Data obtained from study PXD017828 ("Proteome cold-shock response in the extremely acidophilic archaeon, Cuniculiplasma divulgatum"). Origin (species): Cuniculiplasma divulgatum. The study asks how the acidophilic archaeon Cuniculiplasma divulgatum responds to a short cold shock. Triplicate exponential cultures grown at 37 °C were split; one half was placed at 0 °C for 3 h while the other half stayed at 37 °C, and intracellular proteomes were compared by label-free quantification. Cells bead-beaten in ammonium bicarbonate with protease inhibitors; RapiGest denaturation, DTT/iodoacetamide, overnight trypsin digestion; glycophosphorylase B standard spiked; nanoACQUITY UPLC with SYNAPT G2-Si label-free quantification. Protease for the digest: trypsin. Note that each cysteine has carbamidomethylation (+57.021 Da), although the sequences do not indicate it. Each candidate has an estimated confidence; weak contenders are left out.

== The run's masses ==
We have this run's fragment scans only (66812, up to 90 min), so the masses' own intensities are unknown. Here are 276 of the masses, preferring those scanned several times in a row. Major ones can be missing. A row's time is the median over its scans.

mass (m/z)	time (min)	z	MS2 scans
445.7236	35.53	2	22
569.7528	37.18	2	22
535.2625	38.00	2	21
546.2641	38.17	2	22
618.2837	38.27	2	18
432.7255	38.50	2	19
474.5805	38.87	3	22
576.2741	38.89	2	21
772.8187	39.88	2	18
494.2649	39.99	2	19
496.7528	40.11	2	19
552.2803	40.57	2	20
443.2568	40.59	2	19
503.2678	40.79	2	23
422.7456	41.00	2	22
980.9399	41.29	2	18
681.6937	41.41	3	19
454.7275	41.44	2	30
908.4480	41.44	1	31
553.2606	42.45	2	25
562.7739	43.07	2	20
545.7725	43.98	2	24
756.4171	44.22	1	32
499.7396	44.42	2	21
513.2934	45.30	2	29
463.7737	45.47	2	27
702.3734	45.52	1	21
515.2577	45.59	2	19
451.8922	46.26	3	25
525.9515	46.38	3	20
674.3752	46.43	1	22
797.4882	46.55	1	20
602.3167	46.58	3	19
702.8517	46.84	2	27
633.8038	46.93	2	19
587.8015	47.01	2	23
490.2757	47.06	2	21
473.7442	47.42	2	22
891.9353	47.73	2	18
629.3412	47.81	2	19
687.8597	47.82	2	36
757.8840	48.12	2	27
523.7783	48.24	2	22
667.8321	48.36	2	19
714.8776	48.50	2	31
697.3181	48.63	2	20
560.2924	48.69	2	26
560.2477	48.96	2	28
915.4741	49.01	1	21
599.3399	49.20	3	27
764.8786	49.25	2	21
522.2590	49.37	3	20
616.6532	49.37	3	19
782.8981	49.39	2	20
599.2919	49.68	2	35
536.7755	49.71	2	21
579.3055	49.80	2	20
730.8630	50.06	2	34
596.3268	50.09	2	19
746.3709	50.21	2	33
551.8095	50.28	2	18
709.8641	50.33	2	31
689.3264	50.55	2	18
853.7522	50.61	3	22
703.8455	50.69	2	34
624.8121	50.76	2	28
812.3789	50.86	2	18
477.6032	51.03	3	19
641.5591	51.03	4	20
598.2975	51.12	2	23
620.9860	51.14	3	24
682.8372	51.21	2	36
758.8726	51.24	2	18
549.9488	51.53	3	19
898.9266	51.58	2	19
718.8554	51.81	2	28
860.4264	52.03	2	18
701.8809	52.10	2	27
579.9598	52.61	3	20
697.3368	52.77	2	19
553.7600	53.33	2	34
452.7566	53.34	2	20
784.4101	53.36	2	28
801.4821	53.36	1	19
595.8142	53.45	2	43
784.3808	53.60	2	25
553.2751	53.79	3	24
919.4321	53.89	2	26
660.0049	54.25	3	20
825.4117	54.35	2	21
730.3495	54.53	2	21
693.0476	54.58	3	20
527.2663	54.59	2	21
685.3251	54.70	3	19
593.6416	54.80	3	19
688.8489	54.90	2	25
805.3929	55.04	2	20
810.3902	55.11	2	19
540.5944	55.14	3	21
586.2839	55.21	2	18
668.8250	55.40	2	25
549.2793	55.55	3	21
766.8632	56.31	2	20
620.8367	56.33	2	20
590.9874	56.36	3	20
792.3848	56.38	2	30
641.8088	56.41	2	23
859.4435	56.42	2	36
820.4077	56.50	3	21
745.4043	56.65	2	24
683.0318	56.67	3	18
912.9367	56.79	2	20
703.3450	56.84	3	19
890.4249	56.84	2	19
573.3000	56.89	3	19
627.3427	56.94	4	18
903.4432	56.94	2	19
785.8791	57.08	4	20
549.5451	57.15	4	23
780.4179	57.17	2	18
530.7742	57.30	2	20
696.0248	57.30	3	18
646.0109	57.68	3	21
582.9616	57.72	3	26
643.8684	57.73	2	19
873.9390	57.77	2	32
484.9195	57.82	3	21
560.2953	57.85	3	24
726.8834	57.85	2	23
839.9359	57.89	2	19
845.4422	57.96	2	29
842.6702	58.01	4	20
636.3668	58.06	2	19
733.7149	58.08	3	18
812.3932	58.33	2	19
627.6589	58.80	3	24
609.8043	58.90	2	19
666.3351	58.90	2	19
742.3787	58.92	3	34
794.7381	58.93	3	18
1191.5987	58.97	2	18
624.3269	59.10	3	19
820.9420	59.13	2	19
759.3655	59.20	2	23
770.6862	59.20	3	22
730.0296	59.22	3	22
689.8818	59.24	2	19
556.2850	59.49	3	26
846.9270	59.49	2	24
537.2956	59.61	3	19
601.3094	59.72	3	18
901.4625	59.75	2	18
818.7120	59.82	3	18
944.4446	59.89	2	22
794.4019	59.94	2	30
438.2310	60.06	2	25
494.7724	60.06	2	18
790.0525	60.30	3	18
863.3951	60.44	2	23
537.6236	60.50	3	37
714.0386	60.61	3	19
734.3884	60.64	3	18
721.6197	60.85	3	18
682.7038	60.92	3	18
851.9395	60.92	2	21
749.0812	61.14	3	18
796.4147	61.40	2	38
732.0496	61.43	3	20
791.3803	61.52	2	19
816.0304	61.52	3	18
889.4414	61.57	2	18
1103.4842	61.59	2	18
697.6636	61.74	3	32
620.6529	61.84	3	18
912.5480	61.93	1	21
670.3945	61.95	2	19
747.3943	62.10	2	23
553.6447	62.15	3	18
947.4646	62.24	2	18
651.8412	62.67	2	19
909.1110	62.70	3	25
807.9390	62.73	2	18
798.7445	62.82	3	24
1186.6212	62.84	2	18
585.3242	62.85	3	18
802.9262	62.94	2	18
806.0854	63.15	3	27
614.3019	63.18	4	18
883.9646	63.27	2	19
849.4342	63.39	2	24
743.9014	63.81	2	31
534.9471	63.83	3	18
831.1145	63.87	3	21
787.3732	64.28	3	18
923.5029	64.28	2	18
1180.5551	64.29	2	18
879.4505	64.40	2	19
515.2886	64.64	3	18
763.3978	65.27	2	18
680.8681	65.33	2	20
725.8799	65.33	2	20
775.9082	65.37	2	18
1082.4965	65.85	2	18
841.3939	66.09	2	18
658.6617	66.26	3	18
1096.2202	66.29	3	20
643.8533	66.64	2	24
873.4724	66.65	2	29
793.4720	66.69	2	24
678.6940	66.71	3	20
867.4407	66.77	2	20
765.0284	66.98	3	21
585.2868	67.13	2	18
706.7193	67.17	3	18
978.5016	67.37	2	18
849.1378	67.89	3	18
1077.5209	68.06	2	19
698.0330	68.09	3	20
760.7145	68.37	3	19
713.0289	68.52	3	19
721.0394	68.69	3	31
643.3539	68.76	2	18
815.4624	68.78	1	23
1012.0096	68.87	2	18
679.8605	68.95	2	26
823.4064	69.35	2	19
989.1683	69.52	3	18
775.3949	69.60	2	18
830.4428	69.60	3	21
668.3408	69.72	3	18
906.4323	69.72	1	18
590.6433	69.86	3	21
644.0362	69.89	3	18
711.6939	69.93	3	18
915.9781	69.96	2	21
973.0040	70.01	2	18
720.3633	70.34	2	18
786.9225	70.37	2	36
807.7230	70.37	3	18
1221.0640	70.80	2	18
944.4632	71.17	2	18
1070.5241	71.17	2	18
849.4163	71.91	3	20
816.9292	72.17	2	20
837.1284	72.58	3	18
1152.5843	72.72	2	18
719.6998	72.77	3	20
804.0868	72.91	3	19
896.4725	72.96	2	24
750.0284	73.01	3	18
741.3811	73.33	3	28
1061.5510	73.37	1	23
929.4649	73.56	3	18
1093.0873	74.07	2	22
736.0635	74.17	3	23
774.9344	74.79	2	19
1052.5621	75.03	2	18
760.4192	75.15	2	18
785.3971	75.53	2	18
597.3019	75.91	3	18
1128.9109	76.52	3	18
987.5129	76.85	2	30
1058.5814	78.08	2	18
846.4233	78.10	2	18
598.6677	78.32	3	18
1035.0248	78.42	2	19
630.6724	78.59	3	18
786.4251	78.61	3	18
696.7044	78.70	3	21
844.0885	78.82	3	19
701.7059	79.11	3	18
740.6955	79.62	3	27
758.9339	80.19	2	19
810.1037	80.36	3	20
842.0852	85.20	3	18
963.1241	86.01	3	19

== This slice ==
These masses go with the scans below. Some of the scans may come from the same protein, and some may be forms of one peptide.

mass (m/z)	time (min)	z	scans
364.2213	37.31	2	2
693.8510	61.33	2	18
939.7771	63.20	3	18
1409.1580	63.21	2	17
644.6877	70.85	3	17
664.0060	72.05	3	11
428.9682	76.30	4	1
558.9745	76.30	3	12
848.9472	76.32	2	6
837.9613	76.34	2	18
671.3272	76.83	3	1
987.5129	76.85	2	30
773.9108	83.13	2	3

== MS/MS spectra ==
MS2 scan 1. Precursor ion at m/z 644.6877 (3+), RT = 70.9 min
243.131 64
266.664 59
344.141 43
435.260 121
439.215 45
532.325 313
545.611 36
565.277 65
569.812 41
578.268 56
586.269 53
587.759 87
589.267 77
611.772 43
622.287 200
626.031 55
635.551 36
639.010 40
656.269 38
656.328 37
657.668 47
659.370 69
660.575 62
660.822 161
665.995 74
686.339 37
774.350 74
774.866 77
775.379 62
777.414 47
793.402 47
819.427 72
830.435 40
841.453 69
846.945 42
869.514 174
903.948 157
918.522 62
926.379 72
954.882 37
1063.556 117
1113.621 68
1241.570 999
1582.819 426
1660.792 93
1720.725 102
Suggested sequence: EKYGVEIPFPIIADVNK (confidence 0.60)
Protein: Peroxiredoxin (CPM_1688, A0A1N5W8P0), if the peptide is right
Annotation:
435.260: y8^2
639.010: prec-17^3
659.370: y6
819.427: b7
869.514: y8
1063.556: b9
1113.621: y10

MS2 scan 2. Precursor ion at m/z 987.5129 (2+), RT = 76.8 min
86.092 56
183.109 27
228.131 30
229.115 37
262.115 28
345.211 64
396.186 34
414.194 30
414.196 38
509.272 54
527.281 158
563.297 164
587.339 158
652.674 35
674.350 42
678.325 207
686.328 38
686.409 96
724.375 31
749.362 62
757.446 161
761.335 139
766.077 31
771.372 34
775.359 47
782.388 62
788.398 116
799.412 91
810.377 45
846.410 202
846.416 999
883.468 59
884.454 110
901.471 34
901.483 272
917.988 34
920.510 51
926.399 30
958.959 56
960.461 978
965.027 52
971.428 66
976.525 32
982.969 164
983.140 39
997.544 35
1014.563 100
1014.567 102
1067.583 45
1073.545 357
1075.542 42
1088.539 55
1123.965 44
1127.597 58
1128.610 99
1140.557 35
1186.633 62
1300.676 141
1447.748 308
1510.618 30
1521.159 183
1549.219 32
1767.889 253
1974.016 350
Suggested sequence: EVANIFNIINPADGMTVR (confidence 0.99)
Protein: Peroxiredoxin (CPM_1688, A0A1N5W8P0)
Annotation:
229.115: b2
396.186: b4-18
414.196: b4
509.272: b5-18
527.281: b5
563.297: y5
674.350: b6
678.325: y6
724.375: y13^2
749.362: y7
771.372: b7-17
788.398: b7
846.416: y8
883.468: b8-18
884.454: b8-17
901.483: b8
960.461: y9
997.544: b9-17
1014.563: b9
1073.545: y10
1128.610: b10
1186.633: y11
1300.676: y12
1447.748: y13
1974.016: prec

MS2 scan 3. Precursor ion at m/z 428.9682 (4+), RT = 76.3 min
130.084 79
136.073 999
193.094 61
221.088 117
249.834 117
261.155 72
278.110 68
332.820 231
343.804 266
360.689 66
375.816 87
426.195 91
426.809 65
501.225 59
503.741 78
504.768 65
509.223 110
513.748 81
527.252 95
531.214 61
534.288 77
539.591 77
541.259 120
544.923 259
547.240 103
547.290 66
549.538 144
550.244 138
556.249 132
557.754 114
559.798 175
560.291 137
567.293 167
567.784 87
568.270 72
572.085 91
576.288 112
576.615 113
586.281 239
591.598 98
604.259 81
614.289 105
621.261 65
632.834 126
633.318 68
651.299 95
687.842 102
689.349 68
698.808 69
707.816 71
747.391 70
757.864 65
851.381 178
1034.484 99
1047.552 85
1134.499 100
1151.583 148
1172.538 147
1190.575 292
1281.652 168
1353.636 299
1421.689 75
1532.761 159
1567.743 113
Suggested sequence: no confident match

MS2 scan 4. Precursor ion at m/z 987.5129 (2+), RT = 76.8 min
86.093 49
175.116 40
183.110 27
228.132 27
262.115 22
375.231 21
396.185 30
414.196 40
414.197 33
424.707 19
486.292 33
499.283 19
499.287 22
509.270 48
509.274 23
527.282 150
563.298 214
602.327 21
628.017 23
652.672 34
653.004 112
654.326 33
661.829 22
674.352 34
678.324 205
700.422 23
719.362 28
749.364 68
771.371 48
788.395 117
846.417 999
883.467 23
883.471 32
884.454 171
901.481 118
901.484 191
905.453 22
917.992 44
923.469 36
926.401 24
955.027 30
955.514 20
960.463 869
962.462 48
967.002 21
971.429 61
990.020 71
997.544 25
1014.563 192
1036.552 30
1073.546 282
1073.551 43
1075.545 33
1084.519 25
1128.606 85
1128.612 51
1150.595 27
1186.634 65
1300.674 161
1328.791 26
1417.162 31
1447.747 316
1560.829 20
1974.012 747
The same precursor as scan 2 and at about the same time. The peaks in common include scan 2's y6, y7, y8, y9, y10, y11, y12 and y13.
Suggested sequence: EVANIFNIINPADGMTVR (confidence 0.99)
Protein: Peroxiredoxin (CPM_1688, A0A1N5W8P0)
Annotation:
175.116: y1
375.231: y3
396.185: b4-18
414.197: b4
499.287: a5
509.270: b5-18
527.282: b5
563.298: y5
674.352: b6
678.324: y6
749.364: y7
771.371: b7-17
788.395: b7
846.417: y8
883.467: b8-18
884.454: b8-17
901.481: b8
960.463: y9
997.544: b9-17
1014.563: b9
1073.546: y10
1128.606: b10
1186.634: y11
1300.674: y12
1447.747: y13
1560.829: y14
1974.012: prec

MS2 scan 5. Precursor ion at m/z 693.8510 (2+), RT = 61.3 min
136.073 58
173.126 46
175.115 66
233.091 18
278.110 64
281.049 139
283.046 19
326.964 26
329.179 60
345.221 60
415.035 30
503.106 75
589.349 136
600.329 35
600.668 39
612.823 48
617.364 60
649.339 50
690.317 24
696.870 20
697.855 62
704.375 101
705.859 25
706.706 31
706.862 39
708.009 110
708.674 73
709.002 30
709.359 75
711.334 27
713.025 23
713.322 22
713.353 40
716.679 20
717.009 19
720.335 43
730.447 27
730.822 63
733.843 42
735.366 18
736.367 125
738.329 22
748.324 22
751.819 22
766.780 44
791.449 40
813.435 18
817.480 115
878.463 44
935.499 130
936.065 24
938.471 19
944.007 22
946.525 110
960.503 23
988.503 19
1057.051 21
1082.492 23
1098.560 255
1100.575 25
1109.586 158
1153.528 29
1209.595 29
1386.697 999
Suggested sequence: YNYESISEIIR (confidence 0.90)
Protein: a variant or close relative of Peroxiredoxin (CPM_1688, A0A1N5W8P0)
Annotation:
617.364: y5
730.447: y6
817.480: y7
946.525: y8
1109.586: y9
1386.697: prec

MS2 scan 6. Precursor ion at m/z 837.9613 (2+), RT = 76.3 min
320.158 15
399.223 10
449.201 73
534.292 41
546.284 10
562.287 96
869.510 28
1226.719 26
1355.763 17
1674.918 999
Suggested sequence: YGVEIPFPIIADVNK (confidence 0.90)
Protein: Peroxiredoxin (CPM_1688, A0A1N5W8P0)
Annotation:
320.158: b3
399.223: internal GVEI
449.201: b4
534.292: a5
546.284: y5
562.287: b5
869.510: y8
1226.719: y11
1355.763: y12
1674.918: prec

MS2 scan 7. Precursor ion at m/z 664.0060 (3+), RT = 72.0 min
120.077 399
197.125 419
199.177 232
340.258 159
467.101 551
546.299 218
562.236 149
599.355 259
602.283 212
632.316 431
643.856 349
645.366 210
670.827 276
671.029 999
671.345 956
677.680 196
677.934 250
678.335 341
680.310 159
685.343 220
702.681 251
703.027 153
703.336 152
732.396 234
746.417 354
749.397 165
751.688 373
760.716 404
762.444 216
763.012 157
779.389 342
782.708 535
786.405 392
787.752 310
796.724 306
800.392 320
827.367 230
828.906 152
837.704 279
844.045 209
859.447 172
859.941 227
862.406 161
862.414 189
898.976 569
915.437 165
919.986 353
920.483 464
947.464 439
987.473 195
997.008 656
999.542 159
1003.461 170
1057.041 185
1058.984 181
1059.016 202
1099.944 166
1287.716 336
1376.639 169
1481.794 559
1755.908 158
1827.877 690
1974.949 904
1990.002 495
Suggested sequence: EVANIFNIINPADGM(ox)TVR (confidence 0.60)
Protein: Peroxiredoxin (CPM_1688, A0A1N5W8P0), if the peptide is right
Annotation:
862.406: y8
1990.002: prec

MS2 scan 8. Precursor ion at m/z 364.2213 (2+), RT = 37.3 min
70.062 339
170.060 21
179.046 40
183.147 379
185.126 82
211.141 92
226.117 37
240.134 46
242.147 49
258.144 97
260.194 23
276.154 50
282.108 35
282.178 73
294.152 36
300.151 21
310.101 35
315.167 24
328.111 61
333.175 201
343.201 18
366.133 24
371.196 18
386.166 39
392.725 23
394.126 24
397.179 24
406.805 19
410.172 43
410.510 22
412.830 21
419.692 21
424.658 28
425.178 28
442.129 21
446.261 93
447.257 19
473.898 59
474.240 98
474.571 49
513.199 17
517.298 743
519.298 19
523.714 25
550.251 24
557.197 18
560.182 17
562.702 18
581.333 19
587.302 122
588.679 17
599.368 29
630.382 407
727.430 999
Suggested sequence: PIALGEK (confidence 0.99)
Protein: Peroxiredoxin (CPM_1688, A0A1N5W8P0)
Annotation:
183.147: a2
185.126: internal IA
211.141: b2
242.147: internal ALG
258.144: y2-18
276.154: y2
282.178: b3
315.167: y3-18
333.175: y3
446.261: y4
517.298: y5
581.333: b6
630.382: y6
727.430: prec

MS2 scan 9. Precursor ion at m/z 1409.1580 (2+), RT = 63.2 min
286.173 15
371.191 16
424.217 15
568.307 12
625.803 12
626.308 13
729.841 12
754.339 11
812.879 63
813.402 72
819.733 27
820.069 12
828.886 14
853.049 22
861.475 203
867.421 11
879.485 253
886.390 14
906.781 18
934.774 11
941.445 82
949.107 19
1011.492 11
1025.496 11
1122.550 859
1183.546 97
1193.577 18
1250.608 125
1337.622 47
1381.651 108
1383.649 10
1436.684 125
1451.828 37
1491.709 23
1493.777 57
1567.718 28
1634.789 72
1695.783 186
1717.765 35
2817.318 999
Suggested sequence: LATPANWQEGDPGVMGAPGTLEESYAR (confidence 0.90)
Protein: Peroxiredoxin (CPM_1688, A0A1N5W8P0)
Annotation:
286.173: b3
568.307: b6
754.339: y6
867.421: y7
1011.492: b9
1025.496: y9
1122.550: y10
1183.546: b11
1193.577: y11
1250.608: y12
1337.622: b13
1381.651: y13
1436.684: b14
1567.718: b15
1634.789: y16
1695.783: b17
2817.318: prec

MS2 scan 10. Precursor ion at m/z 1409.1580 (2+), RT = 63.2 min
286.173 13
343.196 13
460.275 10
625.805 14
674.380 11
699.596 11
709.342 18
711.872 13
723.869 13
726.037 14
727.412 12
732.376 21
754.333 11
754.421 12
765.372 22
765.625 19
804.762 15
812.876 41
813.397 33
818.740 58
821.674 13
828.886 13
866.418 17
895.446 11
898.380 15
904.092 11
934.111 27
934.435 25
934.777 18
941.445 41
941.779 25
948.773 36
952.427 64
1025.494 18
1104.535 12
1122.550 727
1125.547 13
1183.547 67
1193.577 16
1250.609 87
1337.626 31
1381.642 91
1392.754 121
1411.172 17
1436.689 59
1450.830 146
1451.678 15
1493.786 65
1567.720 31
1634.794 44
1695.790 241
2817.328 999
Same precursor as scan 9 and at about the same time. Shared peaks include scan 9's b17, y6, y9, y10, y11, y12, y13 and y16.
Suggested sequence: LATPANWQEGDPGVMGAPGTLEESYAR (confidence 0.90)
Protein: Peroxiredoxin (CPM_1688, A0A1N5W8P0)
Annotation:
754.333: y6
866.418: y17-18^2
1025.494: y9
1104.535: y10-18
1122.550: y10
1183.547: b11
1193.577: y11
1250.609: y12
1337.626: b13
1381.642: y13
1436.689: b14
1567.720: b15
1634.794: y16
1695.790: b17
2817.328: prec

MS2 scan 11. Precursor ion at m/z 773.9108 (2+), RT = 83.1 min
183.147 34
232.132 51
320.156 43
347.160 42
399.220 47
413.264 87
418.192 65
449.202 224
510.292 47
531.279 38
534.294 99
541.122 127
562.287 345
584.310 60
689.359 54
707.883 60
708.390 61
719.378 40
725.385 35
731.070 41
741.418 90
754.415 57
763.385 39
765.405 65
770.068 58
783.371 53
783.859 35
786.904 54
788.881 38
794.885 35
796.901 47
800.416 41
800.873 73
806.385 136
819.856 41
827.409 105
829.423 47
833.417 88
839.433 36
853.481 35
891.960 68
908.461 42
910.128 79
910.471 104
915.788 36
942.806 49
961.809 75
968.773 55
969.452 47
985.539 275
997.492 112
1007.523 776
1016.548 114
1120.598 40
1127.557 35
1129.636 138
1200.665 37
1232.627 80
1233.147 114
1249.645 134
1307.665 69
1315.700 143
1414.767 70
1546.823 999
Relative to scan 6, this peptide measures about 128.10 Da lighter. Shared peaks include that scan's b3, b4 and b5. Moved by the same mass: that scan's y5 to 418.192 (y4 here), y8 to 741.418 (y7 here).
Suggested sequence: YGVEIPFPIIADVN (confidence 0.99)
Protein: Peroxiredoxin (CPM_1688, A0A1N5W8P0)
Annotation:
232.132: y2
320.156: b3
347.160: y3
418.192: y4
449.202: b4
510.292: internal PIIAD
531.279: y5
534.294: a5
562.287: b5
741.418: y7
765.405: prec-17^2
985.539: y9
1016.548: b9
1129.636: b10
1200.665: b11
1315.700: b12
1414.767: b13
1546.823: prec

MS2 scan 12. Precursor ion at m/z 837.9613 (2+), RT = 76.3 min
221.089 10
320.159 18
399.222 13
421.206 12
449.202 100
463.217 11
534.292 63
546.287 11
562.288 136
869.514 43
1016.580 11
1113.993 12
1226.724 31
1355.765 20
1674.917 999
The same precursor as scan 6 and at about the same time. Shared peaks include that scan's b3, b4, b5, y5, y8, y11 and y12.
Suggested sequence: YGVEIPFPIIADVNK (confidence 0.99)
Protein: Peroxiredoxin (CPM_1688, A0A1N5W8P0)
Annotation:
221.089: b2
320.159: b3
399.222: internal GVEI
421.206: a4
449.202: b4
534.292: a5
546.287: y5
562.288: b5
869.514: y8
1016.580: y9
1226.724: y11
1355.765: y12
1674.917: prec

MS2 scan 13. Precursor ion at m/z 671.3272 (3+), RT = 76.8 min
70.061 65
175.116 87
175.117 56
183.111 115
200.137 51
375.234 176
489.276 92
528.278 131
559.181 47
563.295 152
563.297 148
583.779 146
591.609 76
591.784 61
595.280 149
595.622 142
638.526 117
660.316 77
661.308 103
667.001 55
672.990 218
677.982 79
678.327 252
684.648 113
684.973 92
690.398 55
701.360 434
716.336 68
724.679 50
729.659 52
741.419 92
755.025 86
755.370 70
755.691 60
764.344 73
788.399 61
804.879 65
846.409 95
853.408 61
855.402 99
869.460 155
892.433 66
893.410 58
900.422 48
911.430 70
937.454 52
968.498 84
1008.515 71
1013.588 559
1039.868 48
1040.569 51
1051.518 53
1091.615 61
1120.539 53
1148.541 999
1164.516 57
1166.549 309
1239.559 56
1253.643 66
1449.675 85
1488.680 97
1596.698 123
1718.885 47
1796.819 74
Suggested sequence: unknown

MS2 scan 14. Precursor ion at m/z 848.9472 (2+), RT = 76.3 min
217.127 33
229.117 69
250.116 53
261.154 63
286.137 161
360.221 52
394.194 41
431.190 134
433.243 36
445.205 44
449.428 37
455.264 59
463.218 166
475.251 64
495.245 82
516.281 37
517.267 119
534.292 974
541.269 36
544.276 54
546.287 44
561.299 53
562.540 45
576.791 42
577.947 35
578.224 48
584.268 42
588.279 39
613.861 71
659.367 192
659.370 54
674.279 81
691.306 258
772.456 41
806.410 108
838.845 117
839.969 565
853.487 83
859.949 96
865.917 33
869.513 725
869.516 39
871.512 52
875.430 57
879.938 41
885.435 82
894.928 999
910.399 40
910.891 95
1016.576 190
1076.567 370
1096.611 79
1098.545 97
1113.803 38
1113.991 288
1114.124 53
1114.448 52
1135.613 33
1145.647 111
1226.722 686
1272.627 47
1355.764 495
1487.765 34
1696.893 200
Relative to scan 6, this peptide measures about 21.97 Da heavier. Recurring here: that scan's y5, y8 and y11. Shifted by that mass: that scan's b5 to 584.268.
Suggested sequence: YGVEIPFPIIADVNK, carrying a sodium ion in place of a proton (+21.982 Da) at an undetermined site (confidence 0.90)
Protein: Peroxiredoxin (CPM_1688, A0A1N5W8P0)
Annotation:
261.154: y2
286.137: internal ADV
360.221: y3
455.264: internal IPFP
475.251: y4
546.287: y5
584.268: b5
613.861: y11^2
659.370: y6
772.456: y7
869.513: y8
1016.576: y9
1096.611: y10-17
1226.722: y11
1696.893: prec

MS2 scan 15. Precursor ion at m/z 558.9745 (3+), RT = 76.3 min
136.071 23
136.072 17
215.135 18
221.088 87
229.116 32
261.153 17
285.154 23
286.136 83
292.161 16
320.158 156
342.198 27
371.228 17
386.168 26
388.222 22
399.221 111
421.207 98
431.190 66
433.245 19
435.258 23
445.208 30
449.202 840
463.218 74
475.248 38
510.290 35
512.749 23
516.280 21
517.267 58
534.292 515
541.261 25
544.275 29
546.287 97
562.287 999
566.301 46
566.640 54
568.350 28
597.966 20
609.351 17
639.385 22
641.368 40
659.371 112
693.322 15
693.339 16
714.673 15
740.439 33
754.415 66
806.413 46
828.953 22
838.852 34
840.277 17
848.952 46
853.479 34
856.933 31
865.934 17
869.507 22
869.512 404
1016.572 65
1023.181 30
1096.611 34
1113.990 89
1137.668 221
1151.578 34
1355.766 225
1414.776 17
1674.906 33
Same neutral mass as scan 6, at another charge and at about the same time. Shared peaks include scan 6's b3, b4, b5, y5, y8 and y12.
Suggested sequence: YGVEIPFPIIADVNK (confidence 0.99)
Protein: Peroxiredoxin (CPM_1688, A0A1N5W8P0)
Annotation:
221.088: b2
229.116: internal VE
261.153: y2
286.136: internal GVE
292.161: a3
320.158: b3
342.198: internal VEI
399.221: internal GVEI
421.207: a4
431.190: b4-18
435.258: y8^2
449.202: b4
475.248: y4
510.290: internal PIIAD
534.292: a5
544.275: b5-18
546.287: y5
562.287: b5
568.350: internal PFPII
639.385: internal PFPIIA
641.368: y6-18
659.371: y6
806.413: b7
869.507: y8
1016.572: y9
1096.611: y10-17
1355.766: y12
1414.776: b13
1674.906: prec

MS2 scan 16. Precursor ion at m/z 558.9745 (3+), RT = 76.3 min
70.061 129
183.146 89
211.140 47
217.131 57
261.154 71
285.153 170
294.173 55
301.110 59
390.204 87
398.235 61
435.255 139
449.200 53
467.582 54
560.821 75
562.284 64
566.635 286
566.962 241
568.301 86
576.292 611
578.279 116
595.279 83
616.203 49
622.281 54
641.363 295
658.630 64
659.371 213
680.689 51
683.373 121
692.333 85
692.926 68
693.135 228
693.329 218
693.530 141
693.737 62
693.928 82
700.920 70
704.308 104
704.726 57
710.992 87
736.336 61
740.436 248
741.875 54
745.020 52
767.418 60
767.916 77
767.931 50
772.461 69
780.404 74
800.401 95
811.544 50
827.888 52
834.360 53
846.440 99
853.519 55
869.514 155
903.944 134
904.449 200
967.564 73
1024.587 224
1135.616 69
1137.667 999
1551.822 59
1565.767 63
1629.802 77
The same precursor as scan 15 and at about the same time. Shared peaks include that scan's b4, b5, y2, y6, y8 and y8^2.
Suggested sequence: YGVEIPFPIIADVNK (confidence 0.90)
Protein: Peroxiredoxin (CPM_1688, A0A1N5W8P0)
Annotation:
261.154: y2
435.255: y8^2
449.200: b4
562.284: b5
641.363: y6-18
659.371: y6
772.461: y7
869.514: y8

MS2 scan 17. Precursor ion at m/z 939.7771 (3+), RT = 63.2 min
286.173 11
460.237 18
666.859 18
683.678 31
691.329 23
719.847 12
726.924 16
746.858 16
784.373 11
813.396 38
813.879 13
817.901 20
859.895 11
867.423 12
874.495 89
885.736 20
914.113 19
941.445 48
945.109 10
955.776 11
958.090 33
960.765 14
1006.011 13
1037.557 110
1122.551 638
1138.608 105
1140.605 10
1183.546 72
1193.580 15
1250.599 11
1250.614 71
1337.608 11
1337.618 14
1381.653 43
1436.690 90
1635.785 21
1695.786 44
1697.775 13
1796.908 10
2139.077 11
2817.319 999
The same neutral mass as scan 9, at another charge and at about the same time. Shared peaks include that scan's b13, b14, b17, y7, y10, y11, y12 and y13.
Suggested sequence: LATPANWQEGDPGVMGAPGTLEESYAR (confidence 0.90)
Protein: Peroxiredoxin (CPM_1688, A0A1N5W8P0)
Annotation:
286.173: b3
691.329: y13^2
817.901: y16^2
867.423: y7
1122.551: y10
1183.546: b11
1193.580: y11
1250.599: y12
1337.608: b13
1381.653: y13
1436.690: b14
1695.786: b17
2817.319: prec

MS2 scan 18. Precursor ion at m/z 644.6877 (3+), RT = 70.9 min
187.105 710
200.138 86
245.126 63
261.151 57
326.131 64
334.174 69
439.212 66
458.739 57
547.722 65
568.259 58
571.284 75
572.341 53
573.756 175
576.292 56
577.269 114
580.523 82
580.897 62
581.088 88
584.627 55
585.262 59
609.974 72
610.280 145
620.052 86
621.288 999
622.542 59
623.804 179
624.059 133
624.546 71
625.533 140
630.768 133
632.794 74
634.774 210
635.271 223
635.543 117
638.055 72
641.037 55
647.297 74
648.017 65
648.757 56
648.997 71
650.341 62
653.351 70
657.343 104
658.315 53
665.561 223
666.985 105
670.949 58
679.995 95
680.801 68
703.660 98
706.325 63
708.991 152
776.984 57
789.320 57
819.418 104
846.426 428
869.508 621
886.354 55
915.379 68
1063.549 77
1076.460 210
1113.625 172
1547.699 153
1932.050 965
Compared with scan 6, this peptide measures about 257.13 Da heavier. The peaks in common include that scan's y8. Moved by the same mass: that scan's b4 to 706.325 (b6 here), b5 to 819.418 (b7 here).
Suggested sequence: EKYGVEIPFPIIADVNK (confidence 0.90)
Protein: Peroxiredoxin (CPM_1688, A0A1N5W8P0)
Annotation:
261.151: y2
458.739: b8^2
706.325: b6
819.418: b7
869.508: y8
1063.549: b9
1113.625: y10

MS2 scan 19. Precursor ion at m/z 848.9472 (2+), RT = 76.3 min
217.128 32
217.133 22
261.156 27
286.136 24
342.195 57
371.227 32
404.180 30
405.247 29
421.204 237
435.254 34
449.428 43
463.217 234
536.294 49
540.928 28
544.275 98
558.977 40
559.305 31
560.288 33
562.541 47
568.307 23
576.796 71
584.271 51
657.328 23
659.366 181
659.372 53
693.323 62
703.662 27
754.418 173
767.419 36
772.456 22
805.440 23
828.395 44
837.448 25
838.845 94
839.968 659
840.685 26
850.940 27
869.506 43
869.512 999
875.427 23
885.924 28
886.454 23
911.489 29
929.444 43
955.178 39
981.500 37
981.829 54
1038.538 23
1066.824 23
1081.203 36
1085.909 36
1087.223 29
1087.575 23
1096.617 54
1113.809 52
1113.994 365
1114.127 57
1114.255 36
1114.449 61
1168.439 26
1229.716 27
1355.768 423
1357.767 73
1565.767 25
Suggested sequence: YGVEIPFPIIADVNK with a sodium ion in place of a proton (+21.982 Da) (unlocalised) (confidence 0.30)
Protein: Peroxiredoxin (CPM_1688, A0A1N5W8P0), if the peptide is right
Annotation:
261.156: y2
421.204: internal GVE(na)I
435.254: y8^2
584.271: b5
659.372: y6
767.419: y14^2
772.456: y7
828.395: b7
869.512: y8
1038.538: b9
1096.617: y10-17

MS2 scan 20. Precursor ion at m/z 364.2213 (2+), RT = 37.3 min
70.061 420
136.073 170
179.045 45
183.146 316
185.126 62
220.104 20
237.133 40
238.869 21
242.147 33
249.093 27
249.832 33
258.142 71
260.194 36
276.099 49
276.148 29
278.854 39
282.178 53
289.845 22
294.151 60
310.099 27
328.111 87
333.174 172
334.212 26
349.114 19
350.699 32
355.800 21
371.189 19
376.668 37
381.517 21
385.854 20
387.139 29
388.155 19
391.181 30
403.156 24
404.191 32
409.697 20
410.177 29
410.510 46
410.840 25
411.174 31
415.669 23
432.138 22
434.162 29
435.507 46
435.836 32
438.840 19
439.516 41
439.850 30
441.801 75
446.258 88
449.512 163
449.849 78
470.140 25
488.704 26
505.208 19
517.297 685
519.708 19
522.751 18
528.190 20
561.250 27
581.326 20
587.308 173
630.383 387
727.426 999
Same precursor as scan 8 and at about the same time. The peaks in common include that scan's b3, b6, y2, y3, y4, y5 and y6.
Suggested sequence: PIALGEK (confidence 0.99)
Protein: Peroxiredoxin (CPM_1688, A0A1N5W8P0)
Annotation:
183.146: a2
242.147: internal ALG
258.142: y2-18
276.148: y2
282.178: b3
333.174: y3
371.189: internal ALGE
446.258: y4
517.297: y5
581.326: b6
630.383: y6
727.426: prec

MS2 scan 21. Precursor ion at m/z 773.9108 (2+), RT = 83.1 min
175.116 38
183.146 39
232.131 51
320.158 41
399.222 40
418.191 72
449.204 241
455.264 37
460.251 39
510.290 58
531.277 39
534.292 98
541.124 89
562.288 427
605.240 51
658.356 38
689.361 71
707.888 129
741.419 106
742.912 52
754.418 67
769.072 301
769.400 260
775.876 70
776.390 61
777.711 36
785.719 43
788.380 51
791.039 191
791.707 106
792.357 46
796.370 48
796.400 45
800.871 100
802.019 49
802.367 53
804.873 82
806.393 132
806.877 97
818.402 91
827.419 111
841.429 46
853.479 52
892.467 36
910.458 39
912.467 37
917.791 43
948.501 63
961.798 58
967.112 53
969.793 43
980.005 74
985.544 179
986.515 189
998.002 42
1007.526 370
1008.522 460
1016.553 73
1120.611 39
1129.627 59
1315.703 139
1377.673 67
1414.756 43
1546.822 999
Same precursor as scan 11 and at about the same time. The peaks in common include that scan's b10, b12, b13, y2, y4, y5, y7 and y9.
Suggested sequence: YGVEIPFPIIADVN (confidence 0.99)
Protein: Peroxiredoxin (CPM_1688, A0A1N5W8P0)
Annotation:
232.131: y2
320.158: b3
399.222: internal GVEI
418.191: y4
449.204: b4
455.264: internal IPFP
510.290: internal PIIAD
531.277: y5
534.292: a5
562.288: b5
741.419: y7
806.393: b7
985.544: y9
1016.553: b9
1129.627: b10
1315.703: b12
1414.756: b13
1546.822: prec

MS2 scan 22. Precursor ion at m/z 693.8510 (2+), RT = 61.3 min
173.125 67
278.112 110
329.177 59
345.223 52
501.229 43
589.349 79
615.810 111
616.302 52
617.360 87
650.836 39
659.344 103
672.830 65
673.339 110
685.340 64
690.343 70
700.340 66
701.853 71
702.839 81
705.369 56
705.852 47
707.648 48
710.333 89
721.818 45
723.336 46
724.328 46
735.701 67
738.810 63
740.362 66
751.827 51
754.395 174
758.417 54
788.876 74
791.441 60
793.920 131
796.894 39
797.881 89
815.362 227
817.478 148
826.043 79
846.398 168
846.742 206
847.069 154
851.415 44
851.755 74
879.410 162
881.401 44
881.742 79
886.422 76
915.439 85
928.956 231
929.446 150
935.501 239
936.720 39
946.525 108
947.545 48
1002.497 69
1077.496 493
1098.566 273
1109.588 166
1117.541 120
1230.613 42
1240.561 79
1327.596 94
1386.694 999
The same precursor as scan 5 and at about the same time. Recurring here: that scan's y5, y7, y8 and y9.
Suggested sequence: YNYESISEIIR (confidence 0.90)
Protein: a variant or close relative of Peroxiredoxin (CPM_1688, A0A1N5W8P0)
Annotation:
278.112: b2
617.360: y5
685.340: prec-17^2
817.478: y7
946.525: y8
1109.588: y9
1386.694: prec

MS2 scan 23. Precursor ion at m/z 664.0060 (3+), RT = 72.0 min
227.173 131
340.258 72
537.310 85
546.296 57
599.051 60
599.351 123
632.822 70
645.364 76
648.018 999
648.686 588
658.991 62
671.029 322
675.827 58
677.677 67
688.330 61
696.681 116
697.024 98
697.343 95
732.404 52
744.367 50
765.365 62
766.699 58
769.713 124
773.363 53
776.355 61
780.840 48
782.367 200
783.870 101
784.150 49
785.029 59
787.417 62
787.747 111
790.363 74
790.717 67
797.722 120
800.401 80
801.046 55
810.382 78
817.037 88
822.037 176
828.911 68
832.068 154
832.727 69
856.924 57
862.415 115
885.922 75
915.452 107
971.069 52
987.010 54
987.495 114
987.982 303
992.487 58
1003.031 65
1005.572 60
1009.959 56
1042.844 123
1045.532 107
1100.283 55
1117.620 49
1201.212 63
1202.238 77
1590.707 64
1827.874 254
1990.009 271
Suggested sequence: EVANIFNIINPADGM(ox)TVR (confidence 0.60)
Protein: Peroxiredoxin (CPM_1688, A0A1N5W8P0), if the peptide is right
Annotation:
765.365: y7
862.415: y8
1990.009: prec

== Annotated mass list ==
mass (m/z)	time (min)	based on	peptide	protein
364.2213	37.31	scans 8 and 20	PIALGEK	Peroxiredoxin (A0A1N5W8P0)
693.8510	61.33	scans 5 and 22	YNYESISEIIR	a variant or close relative of Peroxiredoxin (A0A1N5W8P0)
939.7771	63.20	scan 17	LATPANWQEGDPGVMGAPGTLEESYAR	Peroxiredoxin (A0A1N5W8P0)
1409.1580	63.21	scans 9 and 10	LATPANWQEGDPGVMGAPGTLEESYAR	Peroxiredoxin (A0A1N5W8P0)
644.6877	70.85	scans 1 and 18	EKYGVEIPFPIIADVNK	Peroxiredoxin (A0A1N5W8P0)
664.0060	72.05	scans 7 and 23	EVANIFNIINPADGM(ox)TVR (uncertain)	Peroxiredoxin (A0A1N5W8P0), if the peptide is right
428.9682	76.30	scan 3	no label	-
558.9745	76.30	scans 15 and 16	YGVEIPFPIIADVNK	Peroxiredoxin (A0A1N5W8P0)
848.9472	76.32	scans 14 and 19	YGVEIPFPIIADVNK plus a sodium ion in place of a proton (+21.982 Da), site not determined	Peroxiredoxin (A0A1N5W8P0)
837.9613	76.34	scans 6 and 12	YGVEIPFPIIADVNK	Peroxiredoxin (A0A1N5W8P0)
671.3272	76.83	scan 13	no label	-
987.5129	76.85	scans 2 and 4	EVANIFNIINPADGMTVR	Peroxiredoxin (A0A1N5W8P0)
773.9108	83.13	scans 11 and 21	YGVEIPFPIIADVN	Peroxiredoxin (A0A1N5W8P0)

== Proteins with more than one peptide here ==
- Scans 2, 4, 5, 6, 8, 9, 10, 11, 12, 14, 15, 16, 17, 18, 20, 21 and 22: 7 peptides of Peroxiredoxin (CPM_1688, A0A1N5W8P0) or of its close relatives. Scans 1, 7, 19 and 23 may belong here too.